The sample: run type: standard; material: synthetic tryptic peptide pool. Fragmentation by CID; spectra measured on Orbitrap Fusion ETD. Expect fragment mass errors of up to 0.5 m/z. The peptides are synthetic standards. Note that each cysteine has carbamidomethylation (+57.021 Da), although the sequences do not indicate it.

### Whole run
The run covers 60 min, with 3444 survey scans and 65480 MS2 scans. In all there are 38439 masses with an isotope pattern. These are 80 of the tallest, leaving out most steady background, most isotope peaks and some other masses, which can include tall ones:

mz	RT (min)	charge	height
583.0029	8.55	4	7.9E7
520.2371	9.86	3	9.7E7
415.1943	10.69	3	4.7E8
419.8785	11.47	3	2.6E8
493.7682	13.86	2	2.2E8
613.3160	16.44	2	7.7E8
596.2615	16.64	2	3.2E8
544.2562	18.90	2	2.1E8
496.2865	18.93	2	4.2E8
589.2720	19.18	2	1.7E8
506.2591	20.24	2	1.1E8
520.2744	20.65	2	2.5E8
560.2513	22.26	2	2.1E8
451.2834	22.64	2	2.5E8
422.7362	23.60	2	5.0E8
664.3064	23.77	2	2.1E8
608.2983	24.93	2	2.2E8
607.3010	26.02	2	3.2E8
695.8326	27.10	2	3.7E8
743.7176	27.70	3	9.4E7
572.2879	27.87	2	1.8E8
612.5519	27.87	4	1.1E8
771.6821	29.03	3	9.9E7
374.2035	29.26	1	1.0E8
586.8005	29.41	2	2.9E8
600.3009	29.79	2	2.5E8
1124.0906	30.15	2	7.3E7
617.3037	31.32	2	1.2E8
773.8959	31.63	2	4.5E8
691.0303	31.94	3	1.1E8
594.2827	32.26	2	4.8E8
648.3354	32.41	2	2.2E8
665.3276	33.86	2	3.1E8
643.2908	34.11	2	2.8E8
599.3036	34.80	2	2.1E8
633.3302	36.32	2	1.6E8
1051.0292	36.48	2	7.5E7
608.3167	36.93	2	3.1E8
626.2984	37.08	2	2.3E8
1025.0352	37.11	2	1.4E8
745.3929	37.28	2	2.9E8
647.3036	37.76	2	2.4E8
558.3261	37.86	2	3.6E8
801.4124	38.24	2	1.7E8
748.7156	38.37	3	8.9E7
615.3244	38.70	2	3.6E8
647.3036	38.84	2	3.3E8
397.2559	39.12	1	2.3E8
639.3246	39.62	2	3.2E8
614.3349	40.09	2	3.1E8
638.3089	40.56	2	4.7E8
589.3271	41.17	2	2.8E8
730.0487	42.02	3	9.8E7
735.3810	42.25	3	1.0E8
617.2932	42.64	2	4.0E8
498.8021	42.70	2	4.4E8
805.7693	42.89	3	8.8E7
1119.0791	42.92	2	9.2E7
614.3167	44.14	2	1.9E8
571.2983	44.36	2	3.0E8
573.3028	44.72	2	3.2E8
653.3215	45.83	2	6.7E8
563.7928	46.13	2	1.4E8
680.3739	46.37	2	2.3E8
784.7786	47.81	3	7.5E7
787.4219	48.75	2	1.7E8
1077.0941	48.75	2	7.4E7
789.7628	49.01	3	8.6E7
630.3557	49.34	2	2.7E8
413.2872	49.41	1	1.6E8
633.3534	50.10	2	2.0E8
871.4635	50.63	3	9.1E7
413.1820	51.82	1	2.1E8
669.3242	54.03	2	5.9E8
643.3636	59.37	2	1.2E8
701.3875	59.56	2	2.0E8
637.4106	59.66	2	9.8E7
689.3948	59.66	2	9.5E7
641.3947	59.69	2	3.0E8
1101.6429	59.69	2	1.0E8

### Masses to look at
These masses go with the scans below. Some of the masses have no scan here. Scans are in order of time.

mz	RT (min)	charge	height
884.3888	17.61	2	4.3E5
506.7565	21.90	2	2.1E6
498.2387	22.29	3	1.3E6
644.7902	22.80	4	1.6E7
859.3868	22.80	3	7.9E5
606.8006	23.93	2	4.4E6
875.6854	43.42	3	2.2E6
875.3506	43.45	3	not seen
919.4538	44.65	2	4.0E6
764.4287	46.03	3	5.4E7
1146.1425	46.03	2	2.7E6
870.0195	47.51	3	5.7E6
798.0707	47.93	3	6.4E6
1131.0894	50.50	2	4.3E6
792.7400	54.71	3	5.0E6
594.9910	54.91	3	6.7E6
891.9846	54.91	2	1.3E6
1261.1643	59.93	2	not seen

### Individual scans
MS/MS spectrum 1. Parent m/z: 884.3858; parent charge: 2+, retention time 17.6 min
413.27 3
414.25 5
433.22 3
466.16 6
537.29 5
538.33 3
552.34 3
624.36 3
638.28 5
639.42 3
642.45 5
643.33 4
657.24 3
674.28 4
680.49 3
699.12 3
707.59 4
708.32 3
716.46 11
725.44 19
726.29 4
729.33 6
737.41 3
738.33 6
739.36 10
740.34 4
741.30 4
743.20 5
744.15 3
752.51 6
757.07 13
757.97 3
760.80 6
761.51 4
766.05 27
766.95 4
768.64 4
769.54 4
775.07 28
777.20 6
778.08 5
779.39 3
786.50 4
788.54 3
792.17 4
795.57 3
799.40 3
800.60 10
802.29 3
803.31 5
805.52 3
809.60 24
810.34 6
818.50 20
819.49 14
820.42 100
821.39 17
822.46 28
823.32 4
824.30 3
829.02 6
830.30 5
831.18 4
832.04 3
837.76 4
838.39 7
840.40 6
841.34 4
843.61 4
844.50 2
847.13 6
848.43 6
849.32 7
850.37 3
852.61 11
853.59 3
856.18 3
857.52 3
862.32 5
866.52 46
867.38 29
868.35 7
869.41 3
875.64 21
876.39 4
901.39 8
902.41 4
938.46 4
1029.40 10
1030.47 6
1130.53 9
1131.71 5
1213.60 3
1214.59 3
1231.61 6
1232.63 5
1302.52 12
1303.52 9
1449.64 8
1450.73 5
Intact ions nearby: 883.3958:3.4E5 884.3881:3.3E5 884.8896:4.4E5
Match: ASASGHMSTAQTTAM(+15.99)VSGG
Posterior probability: 0.99
Fragment annotation: y5 466.16 | y6 537.29 | b7-H2O 624.36 | y7 638.28 | b15-H2O 2+ 716.46 | b15 2+ 725.44 | b8 729.33 | y8 739.36 | y8 iso1 740.34 | b16 2+ 775.07 | b17 2+ 818.50 | b9 830.30 | y9 867.38 | y9 iso1 868.35 | precursor-H2O 2+ 875.64 | b10 901.39 | b10 iso1 902.41 | y10 938.46 | b11 1029.40 | b11 iso1 1030.47 | b12 1130.53 | b12 iso1 1131.71 | b13-H2O 1213.60 | b13-NH3 1214.59 | b13 1231.61 | b13 iso1 1232.63 | b14 1302.52 | b14 iso1 1303.52 | b15 1449.64 | b15 iso1 1450.73

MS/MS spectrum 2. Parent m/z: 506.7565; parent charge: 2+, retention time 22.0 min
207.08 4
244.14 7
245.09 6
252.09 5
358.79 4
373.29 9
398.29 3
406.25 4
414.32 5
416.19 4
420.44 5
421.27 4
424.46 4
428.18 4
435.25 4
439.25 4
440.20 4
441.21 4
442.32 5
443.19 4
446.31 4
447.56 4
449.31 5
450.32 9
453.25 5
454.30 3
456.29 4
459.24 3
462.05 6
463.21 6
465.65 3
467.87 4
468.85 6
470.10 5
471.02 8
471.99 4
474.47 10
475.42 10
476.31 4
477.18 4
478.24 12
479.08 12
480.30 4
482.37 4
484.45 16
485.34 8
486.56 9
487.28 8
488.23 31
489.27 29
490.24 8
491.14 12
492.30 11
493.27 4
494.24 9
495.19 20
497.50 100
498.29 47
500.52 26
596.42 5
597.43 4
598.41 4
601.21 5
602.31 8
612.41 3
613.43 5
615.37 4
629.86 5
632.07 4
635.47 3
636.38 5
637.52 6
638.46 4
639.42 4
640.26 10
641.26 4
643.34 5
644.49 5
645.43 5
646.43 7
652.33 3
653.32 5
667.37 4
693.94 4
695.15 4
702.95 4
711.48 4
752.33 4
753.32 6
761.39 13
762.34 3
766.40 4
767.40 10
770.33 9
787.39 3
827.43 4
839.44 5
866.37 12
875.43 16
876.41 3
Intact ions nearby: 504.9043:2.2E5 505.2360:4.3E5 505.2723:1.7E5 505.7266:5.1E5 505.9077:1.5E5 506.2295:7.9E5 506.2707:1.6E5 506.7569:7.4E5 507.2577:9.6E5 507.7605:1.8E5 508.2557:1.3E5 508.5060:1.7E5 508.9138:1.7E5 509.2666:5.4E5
Match: HNDASDLLK
Posterior probability: 0.99
Fragment annotation: b2 252.09 | y3 373.29 | y4 488.23 | precursor-H2O 2+ 497.50 | b6 640.26 | b6 iso1 641.26 | y6 646.43 | b7 753.32 | y7 761.39 | y7 iso1 762.34 | b8 866.37 | y8 875.43 | y8 iso1 876.41

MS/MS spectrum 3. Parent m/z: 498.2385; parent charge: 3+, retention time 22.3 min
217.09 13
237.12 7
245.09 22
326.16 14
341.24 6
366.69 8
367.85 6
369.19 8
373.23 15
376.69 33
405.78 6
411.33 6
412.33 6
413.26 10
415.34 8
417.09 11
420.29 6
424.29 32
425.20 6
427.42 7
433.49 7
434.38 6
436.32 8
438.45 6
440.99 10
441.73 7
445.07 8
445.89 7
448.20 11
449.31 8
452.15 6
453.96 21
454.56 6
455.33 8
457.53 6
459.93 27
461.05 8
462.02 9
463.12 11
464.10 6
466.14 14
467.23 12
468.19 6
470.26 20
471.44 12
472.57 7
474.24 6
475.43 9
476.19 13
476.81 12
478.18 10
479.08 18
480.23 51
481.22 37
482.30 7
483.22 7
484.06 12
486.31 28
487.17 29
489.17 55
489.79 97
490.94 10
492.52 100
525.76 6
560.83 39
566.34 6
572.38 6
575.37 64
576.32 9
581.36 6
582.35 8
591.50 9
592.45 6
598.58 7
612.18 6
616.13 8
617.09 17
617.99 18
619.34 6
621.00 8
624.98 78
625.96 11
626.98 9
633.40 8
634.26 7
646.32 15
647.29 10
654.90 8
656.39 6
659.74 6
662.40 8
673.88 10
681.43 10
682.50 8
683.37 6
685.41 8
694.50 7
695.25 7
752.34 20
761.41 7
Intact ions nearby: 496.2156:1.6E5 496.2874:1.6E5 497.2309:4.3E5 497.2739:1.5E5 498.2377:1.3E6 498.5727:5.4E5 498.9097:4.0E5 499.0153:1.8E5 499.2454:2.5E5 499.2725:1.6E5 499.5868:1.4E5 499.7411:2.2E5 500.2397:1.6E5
Against scan 2, the neutral mass is about 480.20 Da heavier. Shared peaks include that scan's y3, y6 and y7.
Match: DEVHHNDASDLLK
Posterior probability: 0.99
Fragment annotation: a2 217.09 | b2 245.09 | b3-H2O 326.16 | y3 373.23 | b7 2+ 424.29 | b8 2+ or y12 3+ 459.93 | y4-H2O 470.26 | precursor-H2O 3+ 492.52 | b10 2+ 560.83 | y5 575.37 | y5 iso1 576.32 | y11 2+ 624.98 | y6 646.32 | b12 2+ 673.88 | y7 761.41

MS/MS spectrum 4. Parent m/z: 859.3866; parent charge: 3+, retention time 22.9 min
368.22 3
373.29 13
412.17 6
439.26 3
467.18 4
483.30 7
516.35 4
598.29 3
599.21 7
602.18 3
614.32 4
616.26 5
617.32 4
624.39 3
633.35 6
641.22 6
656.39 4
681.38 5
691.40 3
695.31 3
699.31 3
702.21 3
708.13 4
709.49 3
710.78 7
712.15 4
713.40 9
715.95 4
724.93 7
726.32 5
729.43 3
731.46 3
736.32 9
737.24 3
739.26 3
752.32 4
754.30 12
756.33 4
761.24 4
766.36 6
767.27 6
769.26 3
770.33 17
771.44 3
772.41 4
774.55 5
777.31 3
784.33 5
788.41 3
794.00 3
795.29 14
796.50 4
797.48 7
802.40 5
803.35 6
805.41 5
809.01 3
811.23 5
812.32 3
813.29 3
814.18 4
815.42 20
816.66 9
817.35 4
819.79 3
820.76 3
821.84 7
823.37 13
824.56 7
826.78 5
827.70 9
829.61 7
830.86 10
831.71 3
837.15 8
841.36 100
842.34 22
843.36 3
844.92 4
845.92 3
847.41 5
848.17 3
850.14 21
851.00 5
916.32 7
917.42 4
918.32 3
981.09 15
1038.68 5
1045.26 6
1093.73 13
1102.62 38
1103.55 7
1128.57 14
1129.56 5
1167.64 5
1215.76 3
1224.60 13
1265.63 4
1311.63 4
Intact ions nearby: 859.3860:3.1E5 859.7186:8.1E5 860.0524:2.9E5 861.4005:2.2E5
Match: KNEEDGGADEHEHPLTSELDPEK
Posterior probability: 0.99
Fragment annotation: y3 373.29 | b5 616.26 | y6-NH3 or b7-NH3 713.40 | y7 817.35 | y14 2+ 830.86 | b9 916.32 | b9 iso1 917.42 | y18 2+ 981.09 | b20 2+ 1102.62 | y10 1128.57 | y10 iso1 1129.56 | y22 2+ 1224.60 | y11 1265.63 | b12 1311.63

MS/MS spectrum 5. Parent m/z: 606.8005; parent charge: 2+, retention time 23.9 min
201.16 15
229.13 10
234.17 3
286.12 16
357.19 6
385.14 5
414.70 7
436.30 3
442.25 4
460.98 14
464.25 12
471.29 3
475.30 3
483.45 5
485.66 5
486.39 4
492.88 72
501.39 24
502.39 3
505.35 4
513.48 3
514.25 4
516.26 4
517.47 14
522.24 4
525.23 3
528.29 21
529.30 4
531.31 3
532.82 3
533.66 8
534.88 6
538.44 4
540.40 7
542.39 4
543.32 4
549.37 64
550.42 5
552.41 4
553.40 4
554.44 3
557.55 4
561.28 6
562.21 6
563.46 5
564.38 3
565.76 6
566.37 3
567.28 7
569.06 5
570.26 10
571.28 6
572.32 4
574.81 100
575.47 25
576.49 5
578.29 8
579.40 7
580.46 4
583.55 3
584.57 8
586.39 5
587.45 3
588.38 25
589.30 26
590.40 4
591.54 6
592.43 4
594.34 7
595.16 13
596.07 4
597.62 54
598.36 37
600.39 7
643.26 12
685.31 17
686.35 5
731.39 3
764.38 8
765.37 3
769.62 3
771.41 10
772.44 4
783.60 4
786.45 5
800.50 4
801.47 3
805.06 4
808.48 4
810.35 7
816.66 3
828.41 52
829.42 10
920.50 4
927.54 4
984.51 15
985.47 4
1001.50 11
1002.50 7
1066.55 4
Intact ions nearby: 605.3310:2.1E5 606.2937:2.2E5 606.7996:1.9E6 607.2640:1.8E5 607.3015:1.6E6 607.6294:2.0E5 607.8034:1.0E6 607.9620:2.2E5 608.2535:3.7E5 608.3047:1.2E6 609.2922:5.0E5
Match: DIGVGKDFM(+15.99)SK
Posterior probability: 0.99
Fragment annotation: a2 201.16 | b2 229.13 | y2 234.17 | b3 286.12 | a4 357.19 | b4 385.14 | b5 442.25 | y8 2+ 464.25 | y9 2+ 492.88 | y4 528.29 | y4 iso1 529.30 | y10 2+ 549.37 | b6-H2O 552.41 | b6 570.26 | precursor-H2O 2+ 597.62 | y5 643.26 | b7 685.31 | b7 iso1 686.35 | y6 771.41 | y6 iso1 772.44 | y7-H2O 810.35 | y7 828.41 | y7 iso1 829.42 | y8 927.54 | y9 984.51 | y9 iso1 985.47 | b10 1066.55

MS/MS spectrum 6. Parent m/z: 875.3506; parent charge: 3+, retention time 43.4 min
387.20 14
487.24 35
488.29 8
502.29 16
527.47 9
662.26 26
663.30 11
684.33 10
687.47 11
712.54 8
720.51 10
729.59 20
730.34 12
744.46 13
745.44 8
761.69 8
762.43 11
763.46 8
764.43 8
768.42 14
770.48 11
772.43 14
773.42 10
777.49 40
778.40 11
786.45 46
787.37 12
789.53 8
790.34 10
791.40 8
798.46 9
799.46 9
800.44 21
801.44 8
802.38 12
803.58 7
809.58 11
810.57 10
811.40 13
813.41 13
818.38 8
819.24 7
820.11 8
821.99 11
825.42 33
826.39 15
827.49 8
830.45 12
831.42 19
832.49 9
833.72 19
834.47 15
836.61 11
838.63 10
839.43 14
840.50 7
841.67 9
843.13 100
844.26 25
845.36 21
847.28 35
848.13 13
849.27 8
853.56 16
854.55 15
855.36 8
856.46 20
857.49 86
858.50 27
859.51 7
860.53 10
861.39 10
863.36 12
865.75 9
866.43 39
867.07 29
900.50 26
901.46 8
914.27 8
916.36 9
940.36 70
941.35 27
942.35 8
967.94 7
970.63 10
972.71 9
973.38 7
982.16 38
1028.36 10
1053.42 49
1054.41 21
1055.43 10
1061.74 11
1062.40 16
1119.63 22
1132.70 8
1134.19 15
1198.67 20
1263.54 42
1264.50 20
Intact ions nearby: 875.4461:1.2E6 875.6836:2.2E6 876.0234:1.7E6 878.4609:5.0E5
Match: DLESM(+15.99)GYHFCDSLLDYCDPDR
Posterior probability: 0.99
Fragment annotation: y3 387.20 | y4 502.29 | y5 662.26 | y5 iso1 663.30 | b13-H2O 2+ 777.49 | b13 2+ 786.45 | y6 825.42 | y6 iso1 826.39 | y13 2+ 838.63 | b14 2+ 843.13 | b15 2+ 900.50 | y7 940.36 | y7 iso1 941.35 | b16 2+ 982.16 | y8 1053.42 | y8 iso1 1054.41 | b18 2+ 1119.63 | y18 2+ 1134.19 | y19 2+ 1198.67

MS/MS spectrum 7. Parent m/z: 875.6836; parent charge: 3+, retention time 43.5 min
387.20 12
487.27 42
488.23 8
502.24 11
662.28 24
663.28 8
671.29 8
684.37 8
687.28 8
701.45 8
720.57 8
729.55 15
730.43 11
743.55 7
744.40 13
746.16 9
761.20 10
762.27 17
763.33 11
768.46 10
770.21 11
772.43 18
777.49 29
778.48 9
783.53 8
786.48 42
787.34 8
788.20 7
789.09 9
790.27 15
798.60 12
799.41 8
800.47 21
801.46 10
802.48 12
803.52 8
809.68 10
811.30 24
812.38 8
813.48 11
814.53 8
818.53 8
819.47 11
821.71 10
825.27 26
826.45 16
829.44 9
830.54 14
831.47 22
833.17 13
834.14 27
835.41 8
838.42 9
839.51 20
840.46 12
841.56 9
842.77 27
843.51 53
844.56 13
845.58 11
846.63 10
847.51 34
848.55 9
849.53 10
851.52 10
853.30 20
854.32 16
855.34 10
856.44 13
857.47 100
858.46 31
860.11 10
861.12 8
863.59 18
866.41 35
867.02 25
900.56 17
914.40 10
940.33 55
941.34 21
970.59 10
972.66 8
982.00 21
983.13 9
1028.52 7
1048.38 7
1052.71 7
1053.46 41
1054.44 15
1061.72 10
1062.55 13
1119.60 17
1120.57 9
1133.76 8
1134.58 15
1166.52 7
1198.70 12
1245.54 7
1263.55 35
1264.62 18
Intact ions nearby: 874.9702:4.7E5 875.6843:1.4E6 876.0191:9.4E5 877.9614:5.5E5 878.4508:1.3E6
Match: DLESM(+15.99)GYHFCDSLLDYCDPDR at M+1
Posterior probability: 0.99
Fragment annotation: y3 387.20 | y4 502.24 | y5 662.28 | y5 iso1 663.28 | b13 2+ 786.48 | y6 825.27 | y6 iso1 826.45 | y13 2+ 838.42 | b14 2+ 842.77 | b15 2+ 900.56 | y7 940.33 | y7 iso1 941.34 | b16 2+ 982.00 | y8 1053.46 | y8 iso1 1054.44 | b18 2+ 1119.60 | y9 1166.52 | y19 2+ 1198.70

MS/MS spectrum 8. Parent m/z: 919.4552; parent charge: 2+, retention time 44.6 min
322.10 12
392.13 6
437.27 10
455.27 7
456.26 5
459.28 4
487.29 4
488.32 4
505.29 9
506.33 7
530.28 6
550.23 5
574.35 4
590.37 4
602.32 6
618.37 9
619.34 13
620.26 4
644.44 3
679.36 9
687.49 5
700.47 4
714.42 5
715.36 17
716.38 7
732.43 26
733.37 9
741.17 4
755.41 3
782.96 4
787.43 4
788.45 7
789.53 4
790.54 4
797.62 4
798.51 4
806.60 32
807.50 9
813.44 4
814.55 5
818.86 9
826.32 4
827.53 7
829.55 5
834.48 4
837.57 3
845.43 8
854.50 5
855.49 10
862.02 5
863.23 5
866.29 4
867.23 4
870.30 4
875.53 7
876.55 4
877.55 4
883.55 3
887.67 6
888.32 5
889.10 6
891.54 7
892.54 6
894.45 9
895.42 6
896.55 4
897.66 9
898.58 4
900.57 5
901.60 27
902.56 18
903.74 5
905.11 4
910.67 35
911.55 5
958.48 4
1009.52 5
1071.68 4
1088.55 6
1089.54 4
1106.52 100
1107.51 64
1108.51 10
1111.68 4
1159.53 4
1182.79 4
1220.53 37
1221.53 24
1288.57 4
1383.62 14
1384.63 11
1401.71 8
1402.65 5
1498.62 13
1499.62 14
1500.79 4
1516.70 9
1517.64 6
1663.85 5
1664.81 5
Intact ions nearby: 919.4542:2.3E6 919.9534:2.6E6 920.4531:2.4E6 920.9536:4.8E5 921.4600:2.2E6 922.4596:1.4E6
Match: LLIDYNPDSQELDFR
Posterior probability: 0.99
Fragment annotation: y2 322.10 | y3 or b4-H2O 437.27 | b4 455.27 | y8 2+ 505.29 | y4 550.23 | a5 590.37 | b5 618.37 | y5 679.36 | b6-H2O 714.42 | b6-NH3 715.36 | b6-NH3 iso1 716.38 | b6 732.43 | b6 iso1 733.37 | y13 2+ 806.60 | b7 829.55 | y7 894.45 | y7 iso1 895.42 | precursor-H2O 2+ 910.67 | y8 1009.52 | y9-H2O 1088.55 | y9 1106.52 | y9 iso1 1107.51 | b10 1159.53 | y10 1220.53 | y10 iso1 1221.53 | b11 1288.57 | y11 1383.62 | b12 1401.71 | b12 iso1 1402.65 | y12 1498.62 | b13-NH3 1499.62 | b13-NH3 iso1 1500.79 | b13 1516.70 | b13 iso1 1517.64 | b14 1663.85 | b14 iso1 1664.81

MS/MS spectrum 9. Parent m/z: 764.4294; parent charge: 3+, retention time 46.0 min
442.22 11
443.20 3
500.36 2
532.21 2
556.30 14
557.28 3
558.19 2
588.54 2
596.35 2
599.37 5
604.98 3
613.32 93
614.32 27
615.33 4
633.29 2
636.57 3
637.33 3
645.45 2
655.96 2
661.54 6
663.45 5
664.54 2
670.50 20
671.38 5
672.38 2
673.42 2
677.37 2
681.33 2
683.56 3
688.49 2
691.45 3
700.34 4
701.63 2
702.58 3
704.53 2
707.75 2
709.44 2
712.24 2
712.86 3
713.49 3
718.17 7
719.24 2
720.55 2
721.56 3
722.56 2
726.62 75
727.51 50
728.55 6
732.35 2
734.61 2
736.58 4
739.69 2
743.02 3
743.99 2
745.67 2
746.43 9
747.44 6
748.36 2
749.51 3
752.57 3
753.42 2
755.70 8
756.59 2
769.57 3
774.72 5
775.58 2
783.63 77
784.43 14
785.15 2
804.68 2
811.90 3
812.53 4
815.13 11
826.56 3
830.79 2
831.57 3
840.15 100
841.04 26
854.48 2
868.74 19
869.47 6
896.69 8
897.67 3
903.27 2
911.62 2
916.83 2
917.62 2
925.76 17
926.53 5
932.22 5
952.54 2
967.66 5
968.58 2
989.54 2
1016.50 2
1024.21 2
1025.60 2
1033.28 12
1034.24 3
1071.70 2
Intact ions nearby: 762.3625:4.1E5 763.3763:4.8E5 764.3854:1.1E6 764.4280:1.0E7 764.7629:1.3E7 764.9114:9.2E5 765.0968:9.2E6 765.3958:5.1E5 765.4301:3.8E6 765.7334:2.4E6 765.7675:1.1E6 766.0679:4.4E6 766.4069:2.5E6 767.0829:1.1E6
Match: IIMAAYPAGHSVQLILGNPGLR
Posterior probability: 0.99
Fragment annotation: y4 442.22 | y4 iso1 443.20 | y5 556.30 | y5 iso1 557.28 | y6 613.32 | y6 iso1 614.32 | b6 663.45 | b6 iso1 664.54 | b13 2+ 670.50 | y7 or b14 2+ 726.62 | b15 2+ 783.63 | y16 2+ 815.13 | b16 2+ 840.15 | b17 2+ 868.74 | b18 2+ 925.76 | y20 2+ 1033.28

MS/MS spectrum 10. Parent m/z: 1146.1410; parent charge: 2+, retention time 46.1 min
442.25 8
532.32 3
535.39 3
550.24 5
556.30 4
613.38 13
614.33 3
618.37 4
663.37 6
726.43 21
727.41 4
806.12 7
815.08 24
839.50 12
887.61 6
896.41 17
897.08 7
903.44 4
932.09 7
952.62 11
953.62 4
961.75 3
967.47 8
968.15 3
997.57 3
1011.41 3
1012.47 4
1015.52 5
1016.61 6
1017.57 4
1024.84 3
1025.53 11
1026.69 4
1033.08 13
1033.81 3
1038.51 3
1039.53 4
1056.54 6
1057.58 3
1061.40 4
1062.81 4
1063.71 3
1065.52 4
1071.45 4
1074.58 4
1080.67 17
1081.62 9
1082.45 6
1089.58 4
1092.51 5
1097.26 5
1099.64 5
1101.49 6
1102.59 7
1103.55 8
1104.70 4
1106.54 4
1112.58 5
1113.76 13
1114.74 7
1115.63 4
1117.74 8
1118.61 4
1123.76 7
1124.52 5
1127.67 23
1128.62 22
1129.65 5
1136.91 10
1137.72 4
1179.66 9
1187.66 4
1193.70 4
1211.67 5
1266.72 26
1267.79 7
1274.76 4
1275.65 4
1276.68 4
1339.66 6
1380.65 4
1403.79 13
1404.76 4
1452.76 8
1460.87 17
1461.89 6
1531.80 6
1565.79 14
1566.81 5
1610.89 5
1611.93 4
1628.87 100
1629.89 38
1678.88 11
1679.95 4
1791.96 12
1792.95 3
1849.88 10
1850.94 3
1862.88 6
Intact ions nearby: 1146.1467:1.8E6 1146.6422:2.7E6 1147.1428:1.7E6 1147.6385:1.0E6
Same neutral mass as scan 9, at another charge and at about the same time. Recurring here: scan 9's b6, y4, y5, y6, y16 2+ and y20 2+.
Match: IIMAAYPAGHSVQLILGNPGLR
Posterior probability: 0.99
Fragment annotation: y4 442.25 | y5 556.30 | y6 613.38 | y6 iso1 614.33 | b6 663.37 | y7 726.43 | y7 iso1 727.41 | y16 2+ 815.08 | y8 839.50 | y17 2+ 896.41 | y18 2+ 932.09 | y9 952.62 | y9 iso1 953.62 | y19 2+ 967.47 | a10 997.57 | b10 1025.53 | b10 iso1 1026.69 | y20 2+ 1033.08 | y10 1080.67 | y10 iso1 1081.62 | y21 2+ 1089.58 | b11 1112.58 | precursor-H2O 2+ 1136.91 | y11 1179.66 | b12 1211.67 | y12 1266.72 | y12 iso1 1267.79 | b13 1339.66 | y13 1403.79 | y13 iso1 1404.76 | b14 1452.76 | y14 1460.87 | y14 iso1 1461.89 | y15 1531.80 | b15 1565.79 | b15 iso1 1566.81 | y16-H2O 1610.89 | y16 1628.87 | y16 iso1 1629.89 | b16 1678.88 | b16 iso1 1679.95 | y17 1791.96 | y17 iso1 1792.95 | b18 1849.88 | b18 iso1 1850.94

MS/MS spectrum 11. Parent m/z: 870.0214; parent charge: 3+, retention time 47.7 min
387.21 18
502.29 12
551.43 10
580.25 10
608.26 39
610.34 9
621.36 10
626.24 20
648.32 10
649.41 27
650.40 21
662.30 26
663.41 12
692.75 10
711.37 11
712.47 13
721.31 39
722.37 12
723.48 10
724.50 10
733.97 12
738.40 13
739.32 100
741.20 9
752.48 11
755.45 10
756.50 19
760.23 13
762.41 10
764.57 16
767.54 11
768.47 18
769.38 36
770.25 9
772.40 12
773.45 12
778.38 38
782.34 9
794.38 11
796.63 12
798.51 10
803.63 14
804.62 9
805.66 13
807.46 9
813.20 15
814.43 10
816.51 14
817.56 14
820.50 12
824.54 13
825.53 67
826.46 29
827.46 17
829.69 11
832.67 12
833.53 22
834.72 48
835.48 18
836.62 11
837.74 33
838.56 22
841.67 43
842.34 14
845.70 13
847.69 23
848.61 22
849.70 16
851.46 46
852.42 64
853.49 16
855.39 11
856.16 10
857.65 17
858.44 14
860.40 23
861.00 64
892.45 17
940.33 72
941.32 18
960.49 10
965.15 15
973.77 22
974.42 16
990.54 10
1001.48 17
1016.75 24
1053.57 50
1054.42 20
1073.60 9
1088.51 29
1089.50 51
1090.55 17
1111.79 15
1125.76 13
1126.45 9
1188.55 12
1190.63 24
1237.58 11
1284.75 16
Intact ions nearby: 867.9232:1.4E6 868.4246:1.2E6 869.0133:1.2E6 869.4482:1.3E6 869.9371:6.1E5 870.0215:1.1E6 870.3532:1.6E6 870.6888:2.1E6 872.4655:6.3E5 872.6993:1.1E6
Relative to scan 6, the neutral mass is about 15.99 Da lighter. The peaks in common include scan 6's y3, y4, y5, y6, y7 and y8. Moved by the same mass, divided by the ion's charge: scan 6's b13 2+ to 778.38, b14 2+ to 834.72, b15 2+ to 892.45, b18 2+ to 1111.79, y19 2+ to 1190.63.
Match: DLESMGYHFCDSLLDYCDPDR
Posterior probability: 0.99
Fragment annotation: y3 387.21 | y4 502.29 | y5 662.30 | y5 iso1 663.41 | b13-H2O 2+ 769.38 | b13 2+ 778.38 | y6 825.53 | y6 iso1 826.46 | b14 2+ 834.72 | b15 2+ 892.45 | y7 940.33 | y7 iso1 941.32 | y8 1053.57 | y8 iso1 1054.42 | b18 2+ 1111.79 | y19 2+ 1190.63

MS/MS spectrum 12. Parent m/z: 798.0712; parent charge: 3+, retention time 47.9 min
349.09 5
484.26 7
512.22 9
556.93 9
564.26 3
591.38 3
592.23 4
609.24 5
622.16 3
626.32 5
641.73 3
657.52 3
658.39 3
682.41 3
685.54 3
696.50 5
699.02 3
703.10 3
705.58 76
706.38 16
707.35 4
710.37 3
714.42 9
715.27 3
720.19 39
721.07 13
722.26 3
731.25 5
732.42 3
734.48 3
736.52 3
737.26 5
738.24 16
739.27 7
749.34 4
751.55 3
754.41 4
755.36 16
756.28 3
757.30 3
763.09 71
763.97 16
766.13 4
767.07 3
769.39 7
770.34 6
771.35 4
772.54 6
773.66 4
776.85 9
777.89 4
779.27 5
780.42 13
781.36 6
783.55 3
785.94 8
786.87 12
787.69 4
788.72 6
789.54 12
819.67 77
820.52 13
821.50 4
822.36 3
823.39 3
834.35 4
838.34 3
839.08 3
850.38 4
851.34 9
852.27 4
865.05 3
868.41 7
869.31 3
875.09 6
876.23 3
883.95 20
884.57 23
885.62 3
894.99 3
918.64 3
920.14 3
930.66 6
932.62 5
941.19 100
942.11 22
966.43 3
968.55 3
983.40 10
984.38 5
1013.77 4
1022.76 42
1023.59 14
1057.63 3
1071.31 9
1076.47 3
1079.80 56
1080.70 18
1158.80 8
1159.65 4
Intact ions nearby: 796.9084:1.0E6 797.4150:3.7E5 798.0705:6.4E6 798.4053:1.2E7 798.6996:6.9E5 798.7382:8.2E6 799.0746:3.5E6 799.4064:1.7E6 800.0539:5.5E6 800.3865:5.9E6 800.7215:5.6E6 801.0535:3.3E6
Match: SFNYNEIDPSLGHM(+15.99)IVTLVAR
Posterior probability: 0.99
Fragment annotation: b4 512.22 | y10 2+ 556.93 | b5 626.32 | y6 658.39 | y13 2+ 705.58 | y19 3+ 720.19 | b13 2+ or b6-NH3 738.24 | b6 755.36 | b6 iso1 756.28 | y14 2+ 763.09 | y15 2+ 819.67 | b7-NH3 851.34 | b7-NH3 iso1 852.27 | b7 868.41 | b7 iso1 869.31 | y16 2+ 883.95 | y8 918.64 | y17 2+ 941.19 | b8 983.40 | b8 iso1 984.38 | y18 2+ 1022.76 | y19 2+ 1079.80

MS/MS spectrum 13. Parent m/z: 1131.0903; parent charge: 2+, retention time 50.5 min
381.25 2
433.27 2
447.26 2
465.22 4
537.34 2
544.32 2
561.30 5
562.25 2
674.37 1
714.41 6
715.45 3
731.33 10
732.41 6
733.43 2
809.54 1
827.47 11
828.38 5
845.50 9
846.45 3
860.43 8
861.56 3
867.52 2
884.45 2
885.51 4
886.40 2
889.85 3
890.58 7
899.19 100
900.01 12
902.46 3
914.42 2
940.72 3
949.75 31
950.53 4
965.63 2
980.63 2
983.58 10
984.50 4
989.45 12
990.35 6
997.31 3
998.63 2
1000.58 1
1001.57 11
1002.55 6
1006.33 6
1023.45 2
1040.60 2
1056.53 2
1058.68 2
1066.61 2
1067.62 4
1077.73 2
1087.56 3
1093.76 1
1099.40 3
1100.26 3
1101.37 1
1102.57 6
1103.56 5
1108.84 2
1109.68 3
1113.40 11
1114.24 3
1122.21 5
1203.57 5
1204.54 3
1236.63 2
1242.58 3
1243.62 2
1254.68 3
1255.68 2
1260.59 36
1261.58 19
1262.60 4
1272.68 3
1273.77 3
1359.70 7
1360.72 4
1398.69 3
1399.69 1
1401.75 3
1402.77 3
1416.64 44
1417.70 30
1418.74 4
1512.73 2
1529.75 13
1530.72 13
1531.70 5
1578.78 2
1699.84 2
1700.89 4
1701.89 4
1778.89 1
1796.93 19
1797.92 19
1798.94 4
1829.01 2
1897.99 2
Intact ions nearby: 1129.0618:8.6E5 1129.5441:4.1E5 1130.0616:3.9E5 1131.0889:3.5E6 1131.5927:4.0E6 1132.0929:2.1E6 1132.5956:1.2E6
Match: YLTPGLISGVGTLEEGIQEER
Posterior probability: 0.55
Alternative assignments: YLTPGLIGSVGTLEEGIQEER - 0.20
These differ by one swap of neighbours.
Fragment annotation (first sequence): y3 433.27 | a4 447.26 | y4 561.30 | y4 iso1 562.25 | y5 674.37 | y6-NH3 714.41 | y6-NH3 iso1 715.45 | y6 731.33 | b8-H2O 827.47 | b8-H2O iso1 828.38 | b8 845.50 | b8 iso1 846.45 | y7 860.43 | y7 iso1 861.56 | b9-H2O 884.45 | b9 902.46 | b10-H2O 983.58 | b10-H2O iso1 984.50 | y8 989.45 | y8 iso1 990.35 | b10 1001.57 | b10 iso1 1002.55 | b11-H2O 1040.60 | b11 1058.68 | y9 1102.57 | y9 iso1 1103.56 | precursor-H2O 2+ 1122.21 | y10 1203.57 | y10 iso1 1204.54 | y11-H2O 1242.58 | b13-H2O 1254.68 | b13-H2O iso1 1255.68 | y11 1260.59 | y11 iso1 1261.58 | b13 1272.68 | b13 iso1 1273.77 | y12 1359.70 | y12 iso1 1360.72 | y13-H2O 1398.69 | b14 1401.75 | y13 1416.64 | y13 iso1 1417.70 | b15-H2O 1512.73 | b17 1700.89 | b17 iso1 1701.89 | b18 1829.01

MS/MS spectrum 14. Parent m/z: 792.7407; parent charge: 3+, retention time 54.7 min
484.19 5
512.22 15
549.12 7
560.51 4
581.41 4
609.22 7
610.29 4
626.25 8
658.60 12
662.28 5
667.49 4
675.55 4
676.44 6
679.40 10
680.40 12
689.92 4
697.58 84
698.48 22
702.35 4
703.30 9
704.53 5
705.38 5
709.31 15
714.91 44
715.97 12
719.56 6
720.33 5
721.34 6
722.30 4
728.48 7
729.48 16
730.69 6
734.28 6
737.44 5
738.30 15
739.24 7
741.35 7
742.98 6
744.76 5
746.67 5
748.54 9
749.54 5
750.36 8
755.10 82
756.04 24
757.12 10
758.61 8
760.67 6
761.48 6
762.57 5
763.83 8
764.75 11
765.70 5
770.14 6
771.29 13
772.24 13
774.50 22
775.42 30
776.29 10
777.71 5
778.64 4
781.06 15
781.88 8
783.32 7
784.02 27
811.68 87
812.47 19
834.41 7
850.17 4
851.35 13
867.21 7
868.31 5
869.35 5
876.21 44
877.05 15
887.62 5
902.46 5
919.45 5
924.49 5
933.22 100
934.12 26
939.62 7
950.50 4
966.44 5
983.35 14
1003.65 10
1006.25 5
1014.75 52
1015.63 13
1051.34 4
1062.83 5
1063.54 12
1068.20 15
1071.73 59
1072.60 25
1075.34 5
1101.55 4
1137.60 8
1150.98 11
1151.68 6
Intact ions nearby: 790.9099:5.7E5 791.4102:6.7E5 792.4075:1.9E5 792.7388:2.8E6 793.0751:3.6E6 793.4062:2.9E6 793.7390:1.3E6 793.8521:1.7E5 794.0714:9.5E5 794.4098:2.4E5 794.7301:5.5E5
Compared with scan 12, the neutral mass is about 15.99 Da lighter. Recurring here: scan 12's b4, b5, b8 and y6. Moved by the same mass, divided by the ion's charge: scan 12's y8 to 902.46, y13 2+ to 697.58, y14 2+ to 755.10, y15 2+ to 811.68, y16 2+ to 876.21.
Match: SFNYNEIDPSLGHMIVTLVAR
Posterior probability: 0.99
Fragment annotation: b4 512.22 | b5 626.25 | y6 658.60 | y13 2+ 697.58 | y19 3+ 714.91 | b6-NH3 or b13 2+ 738.30 | y14 2+ 755.10 | y7 771.29 | y15 2+ 811.68 | y16 2+ 876.21 | y8 902.46 | y17 2+ 933.22 | b8 983.35 | y18 2+ 1014.75 | y19 2+ 1071.73

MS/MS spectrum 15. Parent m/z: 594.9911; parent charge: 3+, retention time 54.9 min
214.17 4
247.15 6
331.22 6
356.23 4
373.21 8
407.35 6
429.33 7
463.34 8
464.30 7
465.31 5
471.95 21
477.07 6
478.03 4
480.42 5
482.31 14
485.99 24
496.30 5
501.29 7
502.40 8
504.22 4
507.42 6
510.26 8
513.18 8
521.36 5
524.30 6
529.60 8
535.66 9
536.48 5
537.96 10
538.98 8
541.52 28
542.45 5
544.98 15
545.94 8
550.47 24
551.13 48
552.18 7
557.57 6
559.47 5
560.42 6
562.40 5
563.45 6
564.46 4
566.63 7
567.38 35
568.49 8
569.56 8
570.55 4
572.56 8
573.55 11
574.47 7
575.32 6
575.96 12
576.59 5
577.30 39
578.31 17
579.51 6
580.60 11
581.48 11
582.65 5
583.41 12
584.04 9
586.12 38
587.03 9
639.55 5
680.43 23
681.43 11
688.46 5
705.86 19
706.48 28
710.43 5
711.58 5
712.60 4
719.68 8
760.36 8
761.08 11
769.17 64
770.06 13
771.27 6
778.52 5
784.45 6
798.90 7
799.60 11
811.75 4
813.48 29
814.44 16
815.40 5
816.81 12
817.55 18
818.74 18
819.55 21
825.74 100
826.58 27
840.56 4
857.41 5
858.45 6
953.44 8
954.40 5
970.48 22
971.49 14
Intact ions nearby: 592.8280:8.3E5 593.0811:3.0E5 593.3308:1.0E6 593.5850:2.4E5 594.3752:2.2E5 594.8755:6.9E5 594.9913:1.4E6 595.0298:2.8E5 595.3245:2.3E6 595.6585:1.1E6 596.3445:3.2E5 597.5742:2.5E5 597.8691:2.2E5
Match: WWSLHFLPKLEVLD
Posterior probability: 0.99
Fragment annotation: y2 247.15 | b2 373.21 | y7 2+ 407.35 | b7 2+ 485.99 | b13 3+ 551.13 | y12 2+ 705.86 | b12 2+ 769.17 | y7 813.48 | y7 iso1 814.44 | b13 2+ 825.74 | b6 857.41 | b7 970.48 | b7 iso1 971.49

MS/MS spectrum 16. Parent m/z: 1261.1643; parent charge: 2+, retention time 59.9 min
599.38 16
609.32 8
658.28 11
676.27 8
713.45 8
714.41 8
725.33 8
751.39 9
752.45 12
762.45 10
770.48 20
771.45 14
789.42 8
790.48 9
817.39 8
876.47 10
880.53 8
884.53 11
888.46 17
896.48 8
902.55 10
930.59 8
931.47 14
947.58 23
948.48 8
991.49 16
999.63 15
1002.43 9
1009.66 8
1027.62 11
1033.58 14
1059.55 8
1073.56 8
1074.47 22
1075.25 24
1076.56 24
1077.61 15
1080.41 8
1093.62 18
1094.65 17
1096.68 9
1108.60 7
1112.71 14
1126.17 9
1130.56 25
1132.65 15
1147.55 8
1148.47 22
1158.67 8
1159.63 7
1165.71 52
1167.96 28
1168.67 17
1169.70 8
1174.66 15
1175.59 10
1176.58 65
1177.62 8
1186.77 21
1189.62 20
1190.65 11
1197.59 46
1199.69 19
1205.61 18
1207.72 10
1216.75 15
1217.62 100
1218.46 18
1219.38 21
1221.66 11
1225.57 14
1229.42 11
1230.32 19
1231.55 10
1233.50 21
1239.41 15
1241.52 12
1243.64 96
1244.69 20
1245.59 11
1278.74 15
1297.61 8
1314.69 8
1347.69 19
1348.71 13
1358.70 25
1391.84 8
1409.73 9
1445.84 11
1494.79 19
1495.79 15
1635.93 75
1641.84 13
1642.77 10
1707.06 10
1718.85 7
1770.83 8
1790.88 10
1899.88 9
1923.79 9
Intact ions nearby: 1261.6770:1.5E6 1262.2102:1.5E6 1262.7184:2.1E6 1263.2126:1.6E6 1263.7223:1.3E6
Match: PGIELLQEFFSALEANYPEILK
Posterior probability: 0.90
Fragment annotation: y5 599.38 | b7 751.39 | y6 762.45 | y7 876.47 | b8 880.53 | y8 947.58 | y8 iso1 948.48 | a9 999.63 | b9-H2O 1009.66 | b9 1027.62 | y9-NH3 1059.55 | y9 1076.56 | y9 iso1 1077.61 | b10 1174.66 | b10 iso1 1175.59 | y10 1189.62 | y10 iso1 1190.65 | b11-H2O or y11-NH3 1243.64 | b12-H2O 1314.69 | y12 1347.69 | y12 iso1 1348.71 | b13 1445.84 | y13 1494.79 | y13 iso1 1495.79 | y14 1641.84 | y14 iso1 1642.77 | y15 1770.83

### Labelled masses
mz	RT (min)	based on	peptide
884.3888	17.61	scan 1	ASASGHMSTAQTTAM(+15.99)VSGG
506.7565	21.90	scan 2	HNDASDLLK
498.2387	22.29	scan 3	DEVHHNDASDLLK
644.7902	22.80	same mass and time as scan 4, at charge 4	KNEEDGGADEHEHPLTSELDPEK
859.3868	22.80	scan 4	KNEEDGGADEHEHPLTSELDPEK
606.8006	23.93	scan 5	DIGVGKDFM(+15.99)SK
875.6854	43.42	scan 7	DLESM(+15.99)GYHFCDSLLDYCDPDR at M+1
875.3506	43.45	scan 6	DLESM(+15.99)GYHFCDSLLDYCDPDR
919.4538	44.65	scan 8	LLIDYNPDSQELDFR
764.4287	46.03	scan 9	IIMAAYPAGHSVQLILGNPGLR
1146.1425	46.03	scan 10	IIMAAYPAGHSVQLILGNPGLR
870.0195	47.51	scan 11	DLESMGYHFCDSLLDYCDPDR
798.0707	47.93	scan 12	SFNYNEIDPSLGHM(+15.99)IVTLVAR
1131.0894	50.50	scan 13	YLTPGLISGVGTLEEGIQEER (uncertain)
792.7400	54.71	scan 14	SFNYNEIDPSLGHMIVTLVAR
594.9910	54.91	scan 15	WWSLHFLPKLEVLD
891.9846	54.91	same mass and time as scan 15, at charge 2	WWSLHFLPKLEVLD
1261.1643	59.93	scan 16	PGIELLQEFFSALEANYPEILK